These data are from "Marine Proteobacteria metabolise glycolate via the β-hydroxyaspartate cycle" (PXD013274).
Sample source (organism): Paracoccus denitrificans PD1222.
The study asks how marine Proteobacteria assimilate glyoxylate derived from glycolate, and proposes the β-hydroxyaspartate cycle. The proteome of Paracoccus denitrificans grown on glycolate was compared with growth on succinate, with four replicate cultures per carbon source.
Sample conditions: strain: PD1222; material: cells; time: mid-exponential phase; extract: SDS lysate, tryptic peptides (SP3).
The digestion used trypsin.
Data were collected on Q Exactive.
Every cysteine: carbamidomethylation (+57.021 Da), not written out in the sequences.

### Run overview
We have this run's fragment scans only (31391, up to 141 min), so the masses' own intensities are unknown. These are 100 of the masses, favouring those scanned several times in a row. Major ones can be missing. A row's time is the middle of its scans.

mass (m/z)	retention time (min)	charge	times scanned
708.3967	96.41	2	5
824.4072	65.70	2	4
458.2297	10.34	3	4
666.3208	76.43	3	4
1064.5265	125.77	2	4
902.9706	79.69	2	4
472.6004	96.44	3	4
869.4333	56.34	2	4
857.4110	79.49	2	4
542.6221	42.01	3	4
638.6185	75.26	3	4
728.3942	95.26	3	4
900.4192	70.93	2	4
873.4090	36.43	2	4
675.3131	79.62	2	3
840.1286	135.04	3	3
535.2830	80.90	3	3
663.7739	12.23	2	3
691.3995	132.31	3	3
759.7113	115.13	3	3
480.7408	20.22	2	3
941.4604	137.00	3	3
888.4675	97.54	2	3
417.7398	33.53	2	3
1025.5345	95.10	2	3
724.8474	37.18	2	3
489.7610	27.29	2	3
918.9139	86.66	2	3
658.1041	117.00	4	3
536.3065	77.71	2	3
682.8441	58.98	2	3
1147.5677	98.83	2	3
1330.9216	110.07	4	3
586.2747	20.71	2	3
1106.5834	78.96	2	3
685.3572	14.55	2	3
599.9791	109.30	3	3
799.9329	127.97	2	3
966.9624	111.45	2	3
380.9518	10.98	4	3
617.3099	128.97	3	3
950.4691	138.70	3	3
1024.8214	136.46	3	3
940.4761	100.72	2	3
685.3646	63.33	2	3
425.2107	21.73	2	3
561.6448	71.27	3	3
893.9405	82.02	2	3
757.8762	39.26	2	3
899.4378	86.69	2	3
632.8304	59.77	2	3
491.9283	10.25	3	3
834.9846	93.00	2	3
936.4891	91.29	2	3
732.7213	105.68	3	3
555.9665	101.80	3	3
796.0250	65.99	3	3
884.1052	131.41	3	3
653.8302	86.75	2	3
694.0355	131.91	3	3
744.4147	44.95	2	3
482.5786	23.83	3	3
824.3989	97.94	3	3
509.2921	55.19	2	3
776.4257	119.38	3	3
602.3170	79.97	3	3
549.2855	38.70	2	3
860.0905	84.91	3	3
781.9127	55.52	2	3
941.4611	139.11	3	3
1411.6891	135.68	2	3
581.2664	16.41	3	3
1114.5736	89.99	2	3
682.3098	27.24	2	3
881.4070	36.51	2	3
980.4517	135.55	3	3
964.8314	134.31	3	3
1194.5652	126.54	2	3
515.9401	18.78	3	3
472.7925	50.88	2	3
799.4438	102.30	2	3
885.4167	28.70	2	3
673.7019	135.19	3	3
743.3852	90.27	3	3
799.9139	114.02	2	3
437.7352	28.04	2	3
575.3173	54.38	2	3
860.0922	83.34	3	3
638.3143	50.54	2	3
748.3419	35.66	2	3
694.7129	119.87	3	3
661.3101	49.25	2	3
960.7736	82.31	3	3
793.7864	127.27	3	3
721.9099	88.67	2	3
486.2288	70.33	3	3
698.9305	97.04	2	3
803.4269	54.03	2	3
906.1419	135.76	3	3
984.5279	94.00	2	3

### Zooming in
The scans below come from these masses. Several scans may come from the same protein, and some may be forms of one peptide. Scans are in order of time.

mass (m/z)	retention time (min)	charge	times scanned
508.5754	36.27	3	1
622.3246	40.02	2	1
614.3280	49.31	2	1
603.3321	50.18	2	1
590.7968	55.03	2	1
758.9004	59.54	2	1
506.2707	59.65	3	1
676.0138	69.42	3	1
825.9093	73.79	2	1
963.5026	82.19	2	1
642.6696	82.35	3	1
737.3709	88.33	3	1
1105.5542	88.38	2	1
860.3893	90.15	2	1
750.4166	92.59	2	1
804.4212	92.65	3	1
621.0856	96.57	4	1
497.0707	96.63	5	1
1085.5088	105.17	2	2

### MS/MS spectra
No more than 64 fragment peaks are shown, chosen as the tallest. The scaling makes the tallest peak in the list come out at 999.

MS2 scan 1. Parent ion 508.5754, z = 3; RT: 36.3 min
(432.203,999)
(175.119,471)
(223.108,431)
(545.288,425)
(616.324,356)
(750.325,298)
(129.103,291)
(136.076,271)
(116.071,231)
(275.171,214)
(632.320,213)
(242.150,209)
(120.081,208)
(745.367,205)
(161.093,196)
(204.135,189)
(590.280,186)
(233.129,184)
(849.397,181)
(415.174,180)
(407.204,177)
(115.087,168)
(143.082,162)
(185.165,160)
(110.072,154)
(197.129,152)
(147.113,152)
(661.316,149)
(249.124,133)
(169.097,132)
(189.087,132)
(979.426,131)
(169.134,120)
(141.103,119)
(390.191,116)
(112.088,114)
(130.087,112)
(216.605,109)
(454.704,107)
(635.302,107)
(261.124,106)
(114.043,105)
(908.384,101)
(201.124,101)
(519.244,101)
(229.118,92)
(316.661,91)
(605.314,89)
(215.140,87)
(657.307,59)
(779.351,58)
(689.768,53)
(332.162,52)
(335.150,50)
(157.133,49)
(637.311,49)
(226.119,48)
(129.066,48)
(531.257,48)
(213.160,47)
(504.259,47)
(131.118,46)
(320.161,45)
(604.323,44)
Rank 1: SYRPQM(+15.99)EALPCR
Probability correct: 0.99
Protein: prephenate dehydratase (Pden_1809, A1B312)
Peak identities: 112.09 immonium R-NH3; 136.08 immonium Y; 175.12 y1; 216.61 y3^2+; 223.11 a2; 226.12 internal PQ; 316.66 b5^2+; 335.15 y2; 407.20 b3; 415.17 y3-NH3; 432.20 y3; 454.70 b7^2+; 504.26 b4; 545.29 y4; 604.32 a5; 605.31 y10-CH4SO^2+; 616.32 y5; 632.32 b5; 637.31 y10^2+; 745.37 y6; 779.35 b6; 979.43 b8

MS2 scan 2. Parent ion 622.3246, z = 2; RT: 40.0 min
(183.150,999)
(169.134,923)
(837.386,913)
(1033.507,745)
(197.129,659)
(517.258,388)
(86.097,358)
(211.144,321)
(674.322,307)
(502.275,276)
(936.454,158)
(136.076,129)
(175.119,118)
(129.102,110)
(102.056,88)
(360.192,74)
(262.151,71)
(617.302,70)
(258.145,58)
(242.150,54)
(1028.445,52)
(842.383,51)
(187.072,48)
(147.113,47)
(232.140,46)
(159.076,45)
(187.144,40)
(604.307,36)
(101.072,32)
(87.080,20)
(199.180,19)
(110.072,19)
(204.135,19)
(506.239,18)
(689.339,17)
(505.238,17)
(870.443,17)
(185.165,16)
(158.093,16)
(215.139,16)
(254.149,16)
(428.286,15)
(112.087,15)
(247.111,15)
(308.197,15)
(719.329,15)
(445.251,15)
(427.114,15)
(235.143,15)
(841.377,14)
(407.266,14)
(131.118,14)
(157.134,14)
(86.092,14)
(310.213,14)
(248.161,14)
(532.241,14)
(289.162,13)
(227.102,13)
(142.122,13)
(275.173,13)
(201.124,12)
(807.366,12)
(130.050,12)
Rank 1: PIPVYGDGGNVR
Probability correct: 0.90
Peak identities: 86.10 immonium L/I; 112.09 immonium R-NH3; 136.08 immonium Y; 158.09 y1-NH3; 169.13 internal PV-CO; 175.12 y1; 183.15 a2; 197.13 internal PV; 211.14 b2; 308.20 b3; 310.21 internal IPV; 360.19 internal PVY; 407.27 b4; 445.25 y4; 502.28 y5; 517.26 y10^2+; 532.24 internal PVYGD; 617.30 y6; 674.32 y7; 837.39 y8; 936.45 y9; 1033.51 y10
Likely interfering peptide: TGVIYYENDSDVNESR (3+, m/z 620.95): 159.08 b2; 258.15 b3; 262.15 y2; 505.24 y4; 604.31 y5; 719.33 y6

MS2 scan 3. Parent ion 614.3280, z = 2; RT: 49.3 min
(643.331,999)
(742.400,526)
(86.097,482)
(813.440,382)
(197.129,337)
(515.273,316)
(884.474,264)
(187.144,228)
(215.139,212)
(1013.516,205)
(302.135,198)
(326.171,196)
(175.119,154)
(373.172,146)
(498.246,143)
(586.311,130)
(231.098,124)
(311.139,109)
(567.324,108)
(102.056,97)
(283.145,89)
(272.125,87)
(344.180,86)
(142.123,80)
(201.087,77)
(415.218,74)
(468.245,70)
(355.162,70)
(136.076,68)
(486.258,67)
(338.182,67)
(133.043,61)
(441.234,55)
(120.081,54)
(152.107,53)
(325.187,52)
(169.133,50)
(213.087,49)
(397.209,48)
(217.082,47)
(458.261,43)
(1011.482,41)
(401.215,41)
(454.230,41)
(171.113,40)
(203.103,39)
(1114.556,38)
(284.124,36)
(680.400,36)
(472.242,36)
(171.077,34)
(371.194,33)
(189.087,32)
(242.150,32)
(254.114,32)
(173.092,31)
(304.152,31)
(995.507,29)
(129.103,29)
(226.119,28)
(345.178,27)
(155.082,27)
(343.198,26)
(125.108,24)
Rank 1: LTEAAVGAPGWR
Probability correct: 0.99
Protein: HutD family protein (Pden_0325, A1AYU5)
Peak identities: 86.10 immonium L/I; 102.06 immonium E; 155.08 internal PG; 171.11 internal AV; 173.09 internal EA-CO; 175.12 y1; 187.14 a2; 197.13 b2-H2O; 201.09 internal EA; 203.10 internal TE-CO; 213.09 internal TE-H2O; 215.14 b2; 226.12 internal GAP; 231.10 internal TE; 242.15 internal AAV; 254.11 internal EAA-H2O; 272.13 internal EAA; 284.12 internal TEA-H2O; 302.14 internal TEA; 325.19 internal VGAP; 326.17 b3-H2O; 344.18 b3; 371.19 internal EAAV; 373.17 internal TEAA; 397.21 b4-H2O; 415.22 b4; 458.26 a5; 468.25 b5-H2O; 486.26 b5; 498.25 y4-NH3; 515.27 y4; 586.31 y5; 643.33 y6; 742.40 y7; 813.44 y8; 884.47 y9; 995.51 y10-H2O; 1013.52 y10; 1114.56 y11

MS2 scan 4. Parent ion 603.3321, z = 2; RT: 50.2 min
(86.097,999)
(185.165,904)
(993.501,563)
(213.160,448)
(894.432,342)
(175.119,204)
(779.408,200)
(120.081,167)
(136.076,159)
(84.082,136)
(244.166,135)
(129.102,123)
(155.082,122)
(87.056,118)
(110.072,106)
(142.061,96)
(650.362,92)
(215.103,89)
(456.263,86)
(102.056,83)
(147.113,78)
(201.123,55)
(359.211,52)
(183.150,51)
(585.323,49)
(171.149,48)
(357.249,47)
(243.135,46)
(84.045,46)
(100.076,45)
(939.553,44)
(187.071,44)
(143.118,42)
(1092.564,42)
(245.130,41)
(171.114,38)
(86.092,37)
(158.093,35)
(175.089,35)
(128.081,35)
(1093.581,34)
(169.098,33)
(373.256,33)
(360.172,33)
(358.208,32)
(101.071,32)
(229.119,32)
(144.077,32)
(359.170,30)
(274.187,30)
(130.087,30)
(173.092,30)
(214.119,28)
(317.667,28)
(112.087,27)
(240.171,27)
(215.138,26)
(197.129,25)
Rank 1: IVVDENYVVR
Probability correct: 0.99
Protein: Alcohol dehydrogenase GroES domain protein (Pden_3212, A1B6Z9)
Peak identities: 84.05 immonium E-H2O; 86.10 immonium L/I; 87.06 immonium N; 102.06 immonium E; 112.09 immonium R-NH3; 136.08 immonium Y; 158.09 y1-NH3; 175.12 y1; 185.17 a2; 213.16 b2; 215.10 internal VD; 274.19 y2; 373.26 y3; 650.36 y5; 779.41 y6; 894.43 y7; 993.50 y8; 1092.56 y9

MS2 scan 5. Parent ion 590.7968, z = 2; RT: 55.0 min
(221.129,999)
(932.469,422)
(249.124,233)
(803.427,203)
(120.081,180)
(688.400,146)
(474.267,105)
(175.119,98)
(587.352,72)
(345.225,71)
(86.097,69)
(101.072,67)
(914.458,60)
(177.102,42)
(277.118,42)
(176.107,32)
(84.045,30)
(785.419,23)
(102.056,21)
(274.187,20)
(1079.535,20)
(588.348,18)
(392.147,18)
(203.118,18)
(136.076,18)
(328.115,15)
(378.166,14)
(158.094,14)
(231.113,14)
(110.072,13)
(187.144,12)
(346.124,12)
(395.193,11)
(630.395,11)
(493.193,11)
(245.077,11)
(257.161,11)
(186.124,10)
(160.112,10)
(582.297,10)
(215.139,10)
Rank 1: TFEDTIEAVR
Probability correct: 0.99
Protein: prephenate dehydratase (Pden_1809, A1B312)
Peak identities: 84.05 immonium E-H2O; 86.10 immonium L/I; 102.06 immonium E; 120.08 immonium F; 158.09 y1-NH3; 175.12 y1; 187.14 internal TI-CO; 215.14 internal TI; 221.13 a2; 231.11 b2-H2O; 245.08 internal ED; 249.12 b2; 257.16 y2-NH3; 274.19 y2; 277.12 internal FE; 328.12 internal EDT-H2O; 345.23 y3; 346.12 internal EDT; 378.17 b3; 392.15 internal FED; 474.27 y4; 493.19 b4; 587.35 y5; 688.40 y6; 785.42 y7-H2O; 803.43 y7; 914.46 y8-H2O; 932.47 y8; 1079.54 y9

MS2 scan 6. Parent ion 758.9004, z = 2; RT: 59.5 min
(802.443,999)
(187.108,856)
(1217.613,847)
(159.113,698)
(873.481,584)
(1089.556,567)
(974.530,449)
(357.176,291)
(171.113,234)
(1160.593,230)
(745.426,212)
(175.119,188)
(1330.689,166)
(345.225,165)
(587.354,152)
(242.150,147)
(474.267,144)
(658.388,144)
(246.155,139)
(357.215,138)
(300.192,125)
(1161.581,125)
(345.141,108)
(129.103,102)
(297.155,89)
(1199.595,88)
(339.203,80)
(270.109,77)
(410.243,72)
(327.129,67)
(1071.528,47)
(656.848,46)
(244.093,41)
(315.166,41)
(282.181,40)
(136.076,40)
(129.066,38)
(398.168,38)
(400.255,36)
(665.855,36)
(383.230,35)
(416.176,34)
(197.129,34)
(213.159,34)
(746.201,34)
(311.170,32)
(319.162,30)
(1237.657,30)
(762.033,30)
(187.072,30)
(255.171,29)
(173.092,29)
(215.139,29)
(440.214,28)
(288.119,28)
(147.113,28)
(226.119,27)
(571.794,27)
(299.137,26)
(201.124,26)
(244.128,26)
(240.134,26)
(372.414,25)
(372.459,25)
Rank 1: SVIGADTAGSALEVAR
Probability correct: 0.99
Protein: prephenate dehydratase (Pden_1809, A1B312)
Peak identities: 129.07 internal GA; 159.11 a2; 171.11 internal IG; 173.09 internal TA; 175.12 y1; 187.07 internal AD; 187.11 b2; 213.16 internal VI; 242.15 internal IGA; 244.09 internal GAD; 246.16 y2; 270.11 internal ADT-H2O; 282.18 b3-H2O; 288.12 internal ADT; 300.19 b3; 339.20 b4-H2O; 345.14 internal GADT; 345.23 y3; 357.18 internal IGAD; 357.22 b4; 410.24 b5-H2O; 474.27 y4; 571.79 y12-H2O^2+; 587.35 y5; 656.85 y14-H2O^2+; 658.39 y6; 665.86 y14^2+; 745.43 y7; 802.44 y8; 873.48 y9; 974.53 y10; 1089.56 y11; 1160.59 y12; 1199.60 y13-H2O; 1217.61 y13; 1330.69 y14

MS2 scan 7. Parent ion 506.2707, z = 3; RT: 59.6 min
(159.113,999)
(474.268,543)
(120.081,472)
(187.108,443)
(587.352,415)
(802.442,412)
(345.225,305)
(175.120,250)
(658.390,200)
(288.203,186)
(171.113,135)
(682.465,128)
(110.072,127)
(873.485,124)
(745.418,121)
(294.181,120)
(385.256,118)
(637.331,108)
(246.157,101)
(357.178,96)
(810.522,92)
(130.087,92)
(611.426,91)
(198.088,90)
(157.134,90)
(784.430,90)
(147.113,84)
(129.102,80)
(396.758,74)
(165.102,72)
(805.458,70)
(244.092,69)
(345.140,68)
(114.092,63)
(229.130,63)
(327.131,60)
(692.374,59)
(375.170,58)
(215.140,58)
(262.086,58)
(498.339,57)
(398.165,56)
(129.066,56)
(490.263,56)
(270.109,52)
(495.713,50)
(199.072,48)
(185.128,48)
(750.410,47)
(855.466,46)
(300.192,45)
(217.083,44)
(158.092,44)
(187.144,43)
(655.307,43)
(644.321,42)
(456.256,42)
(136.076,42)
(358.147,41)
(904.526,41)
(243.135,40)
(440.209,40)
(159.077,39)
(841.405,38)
The same neutral mass as scan 6, at another charge and at about the same time. The peaks in common include that scan's y2, y3, y4, y5, y6, y7, y8 and y9.
Rank 1: SVIGADTAGSALEVAR
Probability correct: 0.99
Protein: prephenate dehydratase (Pden_1809, A1B312)
Peak identities: 129.07 internal GA; 157.13 internal AL-CO; 158.09 y1-NH3; 159.08 internal SA; 159.11 a2; 171.11 internal IG; 175.12 y1; 185.13 internal AL; 187.11 b2; 199.07 internal DT-H2O; 215.14 internal LE-CO; 217.08 internal DT; 229.13 y2-NH3; 243.14 internal LE; 244.09 internal GAD; 246.16 y2; 294.18 y5^2+; 300.19 b3; 345.14 internal GADT; 345.23 y3; 357.18 internal IGAD; 456.26 y4-H2O; 474.27 y4; 587.35 y5; 644.32 b7; 658.39 y6; 745.42 y7; 784.43 y8-H2O; 802.44 y8; 841.41 b10-H2O; 855.47 y9-H2O; 873.49 y9

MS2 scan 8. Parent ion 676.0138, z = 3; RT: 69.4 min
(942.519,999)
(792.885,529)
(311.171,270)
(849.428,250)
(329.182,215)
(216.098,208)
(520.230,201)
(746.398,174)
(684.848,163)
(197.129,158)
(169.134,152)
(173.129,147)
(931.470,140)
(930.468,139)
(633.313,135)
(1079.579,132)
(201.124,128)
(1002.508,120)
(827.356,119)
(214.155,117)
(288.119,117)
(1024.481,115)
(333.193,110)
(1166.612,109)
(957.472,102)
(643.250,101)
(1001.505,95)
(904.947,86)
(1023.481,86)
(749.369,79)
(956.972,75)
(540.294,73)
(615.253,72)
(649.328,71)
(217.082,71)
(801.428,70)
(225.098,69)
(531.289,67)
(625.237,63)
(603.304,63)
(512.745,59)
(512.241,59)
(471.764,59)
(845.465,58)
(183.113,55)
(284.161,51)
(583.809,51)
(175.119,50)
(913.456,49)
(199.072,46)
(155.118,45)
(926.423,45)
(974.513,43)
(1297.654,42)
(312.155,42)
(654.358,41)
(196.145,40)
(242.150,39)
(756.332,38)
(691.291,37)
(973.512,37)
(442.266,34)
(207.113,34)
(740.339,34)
Rank 1: LSQISEAMSHPVLLGQCR
Probability correct: 0.99
Protein: prephenate dehydratase (Pden_1809, A1B312)
Peak identities: 169.13 internal PV-CO; 173.13 a2; 175.12 y1; 183.11 b2-H2O; 197.13 internal PV; 199.07 internal SE-H2O; 201.12 b2; 214.16 internal QI-CO; 216.10 internal SQ; 217.08 internal SE; 225.10 internal SH; 242.15 internal QI; 288.12 internal SEA; 311.17 b3-H2O; 312.16 b3-NH3; 329.18 b3; 442.27 b4; 471.76 y8^2+; 520.23 y4; 540.29 y9^2+; 583.81 y10^2+; 633.31 y5; 649.33 y11^2+; 684.85 y12^2+; 746.40 y6; 749.37 y13^2+; 792.89 y14^2+; 845.47 y7; 849.43 y15^2+; 904.95 y16-NH3^2+; 913.46 y16^2+; 942.52 y8; 956.97 y17^2+; 957.47 y17^2+ iso1; 1079.58 y9; 1166.61 y10; 1297.65 y11

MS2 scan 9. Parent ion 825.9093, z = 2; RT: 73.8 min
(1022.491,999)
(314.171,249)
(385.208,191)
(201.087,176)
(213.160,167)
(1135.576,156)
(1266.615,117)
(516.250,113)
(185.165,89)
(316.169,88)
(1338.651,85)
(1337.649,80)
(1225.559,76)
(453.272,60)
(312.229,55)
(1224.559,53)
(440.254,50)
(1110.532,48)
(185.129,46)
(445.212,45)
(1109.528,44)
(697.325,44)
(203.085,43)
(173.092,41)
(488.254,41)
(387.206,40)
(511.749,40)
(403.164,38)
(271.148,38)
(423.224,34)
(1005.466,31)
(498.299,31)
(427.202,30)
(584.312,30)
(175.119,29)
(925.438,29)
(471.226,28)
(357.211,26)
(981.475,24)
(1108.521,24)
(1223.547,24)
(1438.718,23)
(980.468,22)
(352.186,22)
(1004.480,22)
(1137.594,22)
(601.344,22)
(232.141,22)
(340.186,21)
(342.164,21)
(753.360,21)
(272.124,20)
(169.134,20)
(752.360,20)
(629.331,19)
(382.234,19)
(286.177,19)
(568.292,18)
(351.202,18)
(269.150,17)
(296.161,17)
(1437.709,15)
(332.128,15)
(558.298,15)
Rank 1: AELAMLPVENSTYGR
Probability correct: 0.99
Protein: prephenate dehydratase (Pden_1809, A1B312)
Peak identities: 173.09 a2; 175.12 y1; 185.13 internal LA; 201.09 b2; 203.09 internal AM; 232.14 y2; 286.18 a3; 296.16 b3-H2O; 314.17 b3; 316.17 internal LAM; 357.21 a4; 385.21 b4; 445.21 internal ELAM; 488.25 a5; 511.75 y9^2+; 516.25 b5; 568.29 y10^2+; 629.33 b6; 697.33 y6; 925.44 y8; 1004.48 y9-H2O; 1005.47 y9-NH3; 1022.49 y9; 1135.58 y10; 1266.62 y11; 1337.65 y12; 1338.65 y12 iso1

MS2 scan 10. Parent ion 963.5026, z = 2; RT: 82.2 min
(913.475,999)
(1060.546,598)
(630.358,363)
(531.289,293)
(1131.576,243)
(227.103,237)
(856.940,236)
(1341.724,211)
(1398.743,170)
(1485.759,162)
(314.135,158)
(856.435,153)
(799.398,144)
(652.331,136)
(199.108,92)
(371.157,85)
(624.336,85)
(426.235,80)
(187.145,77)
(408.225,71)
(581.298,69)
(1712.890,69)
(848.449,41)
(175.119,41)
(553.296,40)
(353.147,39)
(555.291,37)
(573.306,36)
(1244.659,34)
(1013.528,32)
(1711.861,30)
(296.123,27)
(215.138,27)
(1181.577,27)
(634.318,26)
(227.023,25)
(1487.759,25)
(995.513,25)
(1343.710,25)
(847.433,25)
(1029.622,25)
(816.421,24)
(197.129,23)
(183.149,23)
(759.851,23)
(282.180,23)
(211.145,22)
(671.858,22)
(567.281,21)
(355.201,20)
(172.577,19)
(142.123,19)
Rank 1: LTPESGPLAFPADVPTSAR
Probability correct: 0.99
Protein: HutD family protein (Pden_0325, A1AYU5)
Peak identities: 175.12 y1; 183.15 internal PL-CO; 187.15 a2; 197.13 b2-H2O; 199.11 internal TP; 211.15 internal PL; 215.14 b2; 227.10 internal PE; 282.18 internal PLA; 296.12 internal PES-H2O; 314.14 internal PES; 355.20 internal SGPL; 371.16 internal PESG; 531.29 y5; 567.28 b6-H2O; 630.36 y6; 799.40 y8-NH3; 816.42 y8; 847.43 y17-H2O^2+; 848.45 b9-H2O; 856.44 y17^2+; 856.94 y17^2+ iso1; 913.48 y9; 995.51 b10-H2O; 1013.53 b10; 1060.55 y10; 1131.58 y11; 1244.66 y12; 1341.72 y13; 1398.74 y14; 1485.76 y15; 1711.86 y17

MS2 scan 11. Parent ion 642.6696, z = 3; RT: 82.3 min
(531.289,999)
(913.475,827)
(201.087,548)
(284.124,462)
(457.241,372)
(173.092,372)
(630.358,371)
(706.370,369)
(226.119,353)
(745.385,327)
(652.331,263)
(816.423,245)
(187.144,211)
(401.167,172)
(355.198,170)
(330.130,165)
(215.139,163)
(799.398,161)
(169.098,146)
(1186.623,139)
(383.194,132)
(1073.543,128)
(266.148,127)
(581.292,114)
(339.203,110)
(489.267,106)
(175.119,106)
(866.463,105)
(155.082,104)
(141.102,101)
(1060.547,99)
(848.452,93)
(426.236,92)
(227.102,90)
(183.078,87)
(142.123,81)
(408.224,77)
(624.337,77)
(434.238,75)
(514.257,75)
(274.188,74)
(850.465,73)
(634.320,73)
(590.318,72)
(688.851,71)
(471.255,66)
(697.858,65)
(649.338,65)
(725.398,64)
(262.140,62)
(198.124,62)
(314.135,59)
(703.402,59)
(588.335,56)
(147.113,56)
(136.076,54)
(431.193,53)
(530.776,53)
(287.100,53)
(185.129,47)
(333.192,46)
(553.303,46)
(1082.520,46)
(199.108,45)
Same neutral mass as scan 10, in a different charge state and at about the same time. Shared peaks include that scan's b2, y1, y5, y6, y8, y9 and y10.
Rank 1: LTPESGPLAFPADVPTSAR
Probability correct: 0.99
Protein: HutD family protein (Pden_0325, A1AYU5)
Peak identities: 141.10 internal PA-CO; 155.08 internal GP; 169.10 internal PA; 175.12 y1; 185.13 internal LA; 187.14 a2; 199.11 internal TP; 215.14 b2; 227.10 internal PE; 266.15 y5^2+; 284.12 internal PAD; 314.14 internal PES; 333.19 y3; 339.20 internal GPLA; 355.20 internal SGPL; 383.19 internal PADV; 431.19 internal FPAD; 434.24 y4; 457.24 y9^2+; 530.78 y10^2+; 531.29 y5; 581.29 internal PESGPL; 630.36 y6; 745.39 y7; 799.40 y8-NH3; 816.42 y8; 848.45 b9-H2O; 866.46 b9; 913.48 y9; 1060.55 y10

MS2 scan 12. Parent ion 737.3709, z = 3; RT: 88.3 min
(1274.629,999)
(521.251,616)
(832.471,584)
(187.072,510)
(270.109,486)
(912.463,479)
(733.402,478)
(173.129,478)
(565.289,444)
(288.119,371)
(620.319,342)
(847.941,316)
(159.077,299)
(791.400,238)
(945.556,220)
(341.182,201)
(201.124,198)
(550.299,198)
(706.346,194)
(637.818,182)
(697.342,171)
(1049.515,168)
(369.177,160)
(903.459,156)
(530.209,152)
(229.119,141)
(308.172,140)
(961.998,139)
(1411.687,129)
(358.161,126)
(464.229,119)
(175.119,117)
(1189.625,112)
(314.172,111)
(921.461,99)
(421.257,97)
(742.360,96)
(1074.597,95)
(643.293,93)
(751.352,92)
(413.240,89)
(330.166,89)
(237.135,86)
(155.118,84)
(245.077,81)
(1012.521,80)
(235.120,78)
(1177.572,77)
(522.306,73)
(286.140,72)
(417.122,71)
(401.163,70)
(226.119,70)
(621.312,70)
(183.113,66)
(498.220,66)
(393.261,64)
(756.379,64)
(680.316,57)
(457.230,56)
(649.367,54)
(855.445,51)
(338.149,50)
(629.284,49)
Rank 1: GETVEIAVHPQGAGLADFGWR
Probability correct: 0.99
Protein: HutD family protein (Pden_0325, A1AYU5)
Peak identities: 159.08 a2; 173.13 internal TV-CO; 175.12 y1; 183.11 internal TV-H2O; 187.07 b2; 201.12 internal TV; 226.12 internal PQ; 229.12 internal VE; 235.12 internal HP; 237.14 internal VH; 270.11 b3-H2O; 288.12 b3; 308.17 internal AVH; 314.17 internal EIA; 330.17 internal ETV; 369.18 b4-H2O; 413.24 internal VEIA; 421.26 internal IAVH; 498.22 b5-H2O; 565.29 y4; 637.82 y12^2+; 680.32 y5; 697.34 y13-H2O^2+; 706.35 y13^2+; 751.35 y6; 791.40 y15^2+; 847.94 y16^2+; 912.46 y17^2+; 921.46 y8; 962.00 y18^2+; 1012.52 y19^2+; 1049.52 y10; 1177.57 y11; 1274.63 y12; 1411.69 y13
Likely interfering peptide: GDIDEIVLVGGMTR (2+, m/z 737.88): 286.14 b3; 464.23 y4; 521.25 y5; 530.21 b5; 620.32 y6; 643.29 b6; 733.40 y7; 742.36 b7; 832.47 y8; 855.45 b8; 945.56 y9; 1074.60 y10; 1189.63 y11

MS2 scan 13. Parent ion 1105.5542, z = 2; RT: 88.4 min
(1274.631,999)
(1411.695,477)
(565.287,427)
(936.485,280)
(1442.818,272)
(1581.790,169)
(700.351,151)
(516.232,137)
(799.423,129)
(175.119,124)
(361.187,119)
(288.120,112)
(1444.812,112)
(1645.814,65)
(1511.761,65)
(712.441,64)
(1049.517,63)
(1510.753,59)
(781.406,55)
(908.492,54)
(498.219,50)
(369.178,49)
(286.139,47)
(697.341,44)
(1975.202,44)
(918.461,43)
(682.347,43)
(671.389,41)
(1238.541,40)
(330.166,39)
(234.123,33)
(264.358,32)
The same neutral mass as scan 12, at another charge and at about the same time. Recurring here: scan 12's b3, y1, y4, y10, y12 and y13.
Rank 1: GETVEIAVHPQGAGLADFGWR
Probability correct: 0.90
Protein: HutD family protein (Pden_0325, A1AYU5)
Peak identities: 175.12 y1; 288.12 b3; 330.17 internal ETV; 369.18 b4-H2O; 498.22 b5-H2O; 516.23 b5; 565.29 y4; 682.35 b7-H2O; 697.34 y13-H2O^2+; 700.35 b7; 781.41 b8-H2O; 799.42 b8; 918.46 b9-H2O; 936.49 b9; 1049.52 y10; 1274.63 y12; 1411.70 y13; 1510.75 y14; 1511.76 y14 iso1; 1581.79 y15; 1645.81 b17

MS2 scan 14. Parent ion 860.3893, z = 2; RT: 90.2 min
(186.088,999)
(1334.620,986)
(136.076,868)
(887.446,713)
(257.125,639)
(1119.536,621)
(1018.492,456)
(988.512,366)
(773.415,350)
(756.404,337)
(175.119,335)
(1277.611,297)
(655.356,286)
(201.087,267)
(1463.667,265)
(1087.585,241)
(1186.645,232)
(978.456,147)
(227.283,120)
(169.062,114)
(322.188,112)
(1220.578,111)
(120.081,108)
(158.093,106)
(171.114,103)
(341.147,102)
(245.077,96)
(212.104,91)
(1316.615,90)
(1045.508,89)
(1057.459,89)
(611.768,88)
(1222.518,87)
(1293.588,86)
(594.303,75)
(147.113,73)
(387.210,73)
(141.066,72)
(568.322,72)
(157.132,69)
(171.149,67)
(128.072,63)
Rank 1: ANAEGGTTMMTSFVFR
Probability correct: 0.90
Protein: prephenate dehydratase (Pden_1809, A1B312)
Peak identities: 120.08 immonium F; 158.09 a2; 169.06 b2-NH3; 175.12 y1; 186.09 b2; 201.09 internal AE; 257.13 b3; 322.19 y2; 568.32 y4; 655.36 y5; 756.40 y6; 887.45 y7; 1018.49 y8; 1119.54 y9; 1220.58 y10; 1277.61 y11; 1316.62 y12-H2O; 1334.62 y12; 1463.67 y13

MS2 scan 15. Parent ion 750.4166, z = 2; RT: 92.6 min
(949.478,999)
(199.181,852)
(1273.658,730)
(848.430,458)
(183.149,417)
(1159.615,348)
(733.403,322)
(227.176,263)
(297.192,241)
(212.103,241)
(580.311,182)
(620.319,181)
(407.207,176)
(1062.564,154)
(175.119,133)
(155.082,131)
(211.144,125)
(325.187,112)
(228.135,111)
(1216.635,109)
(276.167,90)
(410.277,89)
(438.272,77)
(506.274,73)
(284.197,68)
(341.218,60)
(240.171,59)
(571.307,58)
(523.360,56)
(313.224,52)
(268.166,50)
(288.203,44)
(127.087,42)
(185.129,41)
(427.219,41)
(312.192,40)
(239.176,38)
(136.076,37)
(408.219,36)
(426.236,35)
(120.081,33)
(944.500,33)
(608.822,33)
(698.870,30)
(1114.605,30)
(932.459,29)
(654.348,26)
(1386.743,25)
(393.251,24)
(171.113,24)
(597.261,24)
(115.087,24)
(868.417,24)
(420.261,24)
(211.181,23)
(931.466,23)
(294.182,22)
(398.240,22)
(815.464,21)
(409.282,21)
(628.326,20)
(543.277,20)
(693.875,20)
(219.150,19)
Rank 1: LLGGPITDLNVMTR
Probability correct: 0.99
Protein: HutD family protein (Pden_0325, A1AYU5)
Peak identities: 127.09 internal GP-CO; 155.08 internal GP; 171.11 internal LG; 175.12 y1; 183.15 internal PI-CO; 199.18 a2; 211.14 internal PI; 212.10 internal GGP; 227.18 b2; 228.14 internal LN; 268.17 internal GPI; 276.17 y2; 284.20 b3; 294.18 internal PIT-H2O; 312.19 internal PIT; 313.22 a4; 325.19 internal LGGP; 341.22 b4; 407.21 y3; 410.28 a5; 420.26 b5-H2O; 427.22 internal PITD; 438.27 b5; 506.27 y4; 571.31 y10-H2O^2+; 580.31 y10^2+; 608.82 y11^2+; 620.32 y5; 628.33 y12-H2O^2+; 654.35 internal PITDLN; 693.88 y13^2+; 733.40 y6; 848.43 y7; 931.47 y8-H2O; 932.46 y8-NH3; 949.48 y8; 1062.56 y9; 1159.62 y10; 1216.64 y11; 1273.66 y12; 1386.74 y13

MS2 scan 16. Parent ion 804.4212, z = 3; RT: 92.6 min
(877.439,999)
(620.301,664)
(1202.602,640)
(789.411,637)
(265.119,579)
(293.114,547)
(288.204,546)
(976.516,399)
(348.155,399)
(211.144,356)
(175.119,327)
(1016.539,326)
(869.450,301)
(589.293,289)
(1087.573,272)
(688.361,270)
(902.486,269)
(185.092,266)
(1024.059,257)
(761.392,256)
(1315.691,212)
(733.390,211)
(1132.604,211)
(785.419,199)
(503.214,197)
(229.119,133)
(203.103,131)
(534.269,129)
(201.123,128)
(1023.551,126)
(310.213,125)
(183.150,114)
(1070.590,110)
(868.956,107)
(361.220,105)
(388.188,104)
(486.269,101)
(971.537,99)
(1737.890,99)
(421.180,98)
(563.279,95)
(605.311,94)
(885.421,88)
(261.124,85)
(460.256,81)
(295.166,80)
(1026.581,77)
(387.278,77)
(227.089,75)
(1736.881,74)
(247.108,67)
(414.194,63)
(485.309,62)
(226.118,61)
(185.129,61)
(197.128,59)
Rank 1: TTYPLVPGHEIAGVVSGIGSDVSR
Probability correct: 0.90
Protein: Alcohol dehydrogenase GroES domain protein (Pden_3212, A1B6Z9)
Peak identities: 175.12 y1; 185.09 b2-H2O; 203.10 b2; 310.21 internal PLV; 348.16 b3-H2O; 361.22 y3; 421.18 internal PGHE; 534.27 internal PGHEI; 563.28 y5; 620.30 y6; 733.39 y7; 868.96 y18^2+; 877.44 y9; 976.52 y10; 1023.55 y21^2+; 1024.06 y21^2+ iso1; 1132.60 y12; 1736.88 y18; 1737.89 y18 iso1

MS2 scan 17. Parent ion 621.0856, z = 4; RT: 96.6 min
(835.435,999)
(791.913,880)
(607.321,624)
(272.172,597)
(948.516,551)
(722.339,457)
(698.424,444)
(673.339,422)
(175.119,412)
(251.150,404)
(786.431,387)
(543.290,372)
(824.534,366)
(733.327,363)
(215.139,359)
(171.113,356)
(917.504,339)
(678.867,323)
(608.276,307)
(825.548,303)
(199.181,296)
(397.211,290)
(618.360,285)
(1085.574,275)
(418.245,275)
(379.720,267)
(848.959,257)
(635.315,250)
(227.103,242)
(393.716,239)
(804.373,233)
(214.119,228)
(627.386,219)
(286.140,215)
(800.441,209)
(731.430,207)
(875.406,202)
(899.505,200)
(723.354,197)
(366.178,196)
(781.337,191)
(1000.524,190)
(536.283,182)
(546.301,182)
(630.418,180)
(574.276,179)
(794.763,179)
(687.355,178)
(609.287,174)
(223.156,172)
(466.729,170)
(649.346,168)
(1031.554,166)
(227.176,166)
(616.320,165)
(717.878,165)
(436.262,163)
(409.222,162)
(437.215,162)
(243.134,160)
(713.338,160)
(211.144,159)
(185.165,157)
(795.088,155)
Rank 1: VADIHHLLPETGLHIIDEGFVR
Probability correct: 0.99
Protein: prephenate dehydratase (Pden_1809, A1B312)
Peak identities: 171.11 b2; 175.12 y1; 286.14 b3; 366.18 internal DIH; 393.72 b7^2+; 409.22 internal TGLH; 437.22 internal ADIH; 536.28 b5; 543.29 y9^2+; 607.32 y5; 635.32 internal PETGLH; 673.34 b6; 678.87 y12^2+; 722.34 y6; 786.43 b7; 791.91 y14^2+; 794.76 y21^3+; 835.44 y7; 899.51 b8; 948.52 y8; 1085.57 y9

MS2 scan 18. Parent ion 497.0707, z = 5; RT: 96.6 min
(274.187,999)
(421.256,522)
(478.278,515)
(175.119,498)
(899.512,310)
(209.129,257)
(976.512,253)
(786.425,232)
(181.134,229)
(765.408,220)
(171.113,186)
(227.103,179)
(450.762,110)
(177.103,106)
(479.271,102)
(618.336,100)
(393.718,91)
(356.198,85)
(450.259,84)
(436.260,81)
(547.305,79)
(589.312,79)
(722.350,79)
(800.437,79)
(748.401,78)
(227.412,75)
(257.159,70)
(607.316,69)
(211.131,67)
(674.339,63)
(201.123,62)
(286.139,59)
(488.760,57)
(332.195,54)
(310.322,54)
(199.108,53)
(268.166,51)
Same neutral mass as scan 17, at another charge and at about the same time. Recurring here: scan 17's b2, b3, b7, b7^2+, b8, y1, y5 and y6.
Rank 1: VADIHHLLPETGLHIIDEGFVR
Probability correct: 0.90
Protein: prephenate dehydratase (Pden_1809, A1B312)
Peak identities: 171.11 b2; 175.12 y1; 199.11 internal PE-CO; 211.13 y3^2+; 227.10 internal PE; 257.16 y2-NH3; 274.19 y2; 286.14 b3; 393.72 b7^2+; 421.26 y3; 450.26 b8^2+; 478.28 y4; 589.31 y5-H2O; 607.32 y5; 722.35 y6; 786.43 b7; 899.51 b8

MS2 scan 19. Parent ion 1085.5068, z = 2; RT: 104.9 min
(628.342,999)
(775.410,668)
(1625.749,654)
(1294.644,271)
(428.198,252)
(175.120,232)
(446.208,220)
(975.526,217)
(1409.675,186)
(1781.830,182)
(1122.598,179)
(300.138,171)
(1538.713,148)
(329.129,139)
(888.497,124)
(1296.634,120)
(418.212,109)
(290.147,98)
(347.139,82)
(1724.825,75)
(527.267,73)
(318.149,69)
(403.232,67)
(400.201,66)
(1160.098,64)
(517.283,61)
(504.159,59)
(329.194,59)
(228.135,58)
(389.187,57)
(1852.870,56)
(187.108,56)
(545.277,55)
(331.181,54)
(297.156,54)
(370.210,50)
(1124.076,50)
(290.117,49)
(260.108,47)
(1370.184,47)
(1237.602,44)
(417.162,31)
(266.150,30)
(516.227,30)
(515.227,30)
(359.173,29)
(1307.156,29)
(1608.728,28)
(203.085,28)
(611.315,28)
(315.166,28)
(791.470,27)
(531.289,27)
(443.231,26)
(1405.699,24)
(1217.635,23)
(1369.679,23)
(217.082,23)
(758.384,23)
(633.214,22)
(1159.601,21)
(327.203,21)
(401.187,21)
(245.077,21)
Rank 1: VSMAGVSEDGDFSIFPQIDR
Probability correct: 0.99
Protein: HutD family protein (Pden_0325, A1AYU5)
Peak identities: 175.12 y1; 187.11 b2; 203.09 internal MA; 217.08 internal SE; 228.14 internal AGV; 245.08 internal ED; 260.11 internal MAG; 290.12 internal SMA; 290.15 y2; 300.14 b3-H2O; 315.17 internal AGVS; 318.15 b3; 347.14 internal SMAG; 389.19 b4; 403.23 y3; 418.21 a5; 428.20 b5-H2O; 446.21 b5; 517.28 a6; 527.27 b6-H2O; 531.29 y4; 545.28 b6; 611.32 y5-NH3; 628.34 y5; 758.38 y6-NH3; 775.41 y6; 888.50 y7; 975.53 y8; 1122.60 y9; 1294.64 y11; 1409.68 y12; 1538.71 y13; 1608.73 y14-NH3; 1625.75 y14; 1724.83 y15; 1781.83 y16; 1852.87 y17

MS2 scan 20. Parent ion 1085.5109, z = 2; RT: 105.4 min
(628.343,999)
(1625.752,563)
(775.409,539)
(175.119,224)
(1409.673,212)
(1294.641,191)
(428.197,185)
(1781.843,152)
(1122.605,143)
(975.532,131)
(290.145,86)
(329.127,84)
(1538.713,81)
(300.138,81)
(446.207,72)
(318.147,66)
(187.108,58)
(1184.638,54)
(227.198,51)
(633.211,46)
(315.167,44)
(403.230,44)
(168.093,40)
Same precursor as scan 19. The peaks in common include scan 19's y6, y8, y9, y11, y12, y13, y14 and y16.
Rank 1: VSMAGVSEDGDFSIFPQIDR
Probability correct: 0.99
Protein: HutD family protein (Pden_0325, A1AYU5)
Peak identities: 175.12 y1; 187.11 b2; 290.15 y2; 300.14 b3-H2O; 315.17 internal AGVS; 318.15 b3; 403.23 y3; 428.20 b5-H2O; 446.21 b5; 628.34 y5; 775.41 y6; 975.53 y8; 1122.61 y9; 1294.64 y11; 1409.67 y12; 1538.71 y13; 1625.75 y14; 1781.84 y16

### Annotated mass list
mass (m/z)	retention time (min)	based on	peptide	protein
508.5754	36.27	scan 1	SYRPQM(+15.99)EALPCR	prephenate dehydratase (A1B312)
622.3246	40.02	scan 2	PIPVYGDGGNVR	-
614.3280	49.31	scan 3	LTEAAVGAPGWR	HutD family protein (A1AYU5)
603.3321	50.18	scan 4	IVVDENYVVR	Alcohol dehydrogenase GroES domain protein (A1B6Z9)
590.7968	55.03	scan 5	TFEDTIEAVR	prephenate dehydratase (A1B312)
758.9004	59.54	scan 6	SVIGADTAGSALEVAR	prephenate dehydratase (A1B312)
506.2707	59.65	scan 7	SVIGADTAGSALEVAR	prephenate dehydratase (A1B312)
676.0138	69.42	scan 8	LSQISEAMSHPVLLGQCR	prephenate dehydratase (A1B312)
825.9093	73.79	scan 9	AELAMLPVENSTYGR	prephenate dehydratase (A1B312)
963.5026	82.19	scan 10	LTPESGPLAFPADVPTSAR	HutD family protein (A1AYU5)
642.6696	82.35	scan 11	LTPESGPLAFPADVPTSAR	HutD family protein (A1AYU5)
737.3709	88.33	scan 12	GETVEIAVHPQGAGLADFGWR	HutD family protein (A1AYU5)
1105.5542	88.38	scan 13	GETVEIAVHPQGAGLADFGWR	HutD family protein (A1AYU5)
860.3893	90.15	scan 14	ANAEGGTTMMTSFVFR	prephenate dehydratase (A1B312)
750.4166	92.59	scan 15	LLGGPITDLNVMTR	HutD family protein (A1AYU5)
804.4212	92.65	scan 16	TTYPLVPGHEIAGVVSGIGSDVSR	Alcohol dehydrogenase GroES domain protein (A1B6Z9)
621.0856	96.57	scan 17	VADIHHLLPETGLHIIDEGFVR	prephenate dehydratase (A1B312)
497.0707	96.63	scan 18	VADIHHLLPETGLHIIDEGFVR	prephenate dehydratase (A1B312)
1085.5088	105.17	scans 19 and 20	VSMAGVSEDGDFSIFPQIDR	HutD family protein (A1AYU5)

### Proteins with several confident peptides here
- Scans 1, 5, 6, 7, 8, 9, 14, 17 and 18: 7 peptides of prephenate dehydratase (Pden_1809, A1B312). These scans cover residues 26-47, 51-87, 100-117, 127-142 and 192-207 of its 295 residues.
- Scans 3, 10, 11, 12, 13, 15, 19 and 20: 5 peptides of HutD family protein (Pden_0325, A1AYU5). These scans cover residues 21-61, 83-115 and 126-137 of its 187 residues.
- Scans 4 and 16: 2 peptides of Alcohol dehydrogenase GroES domain protein (Pden_3212, A1B6Z9). These scans cover residues 55-78 and 134-143 of its 347 residues.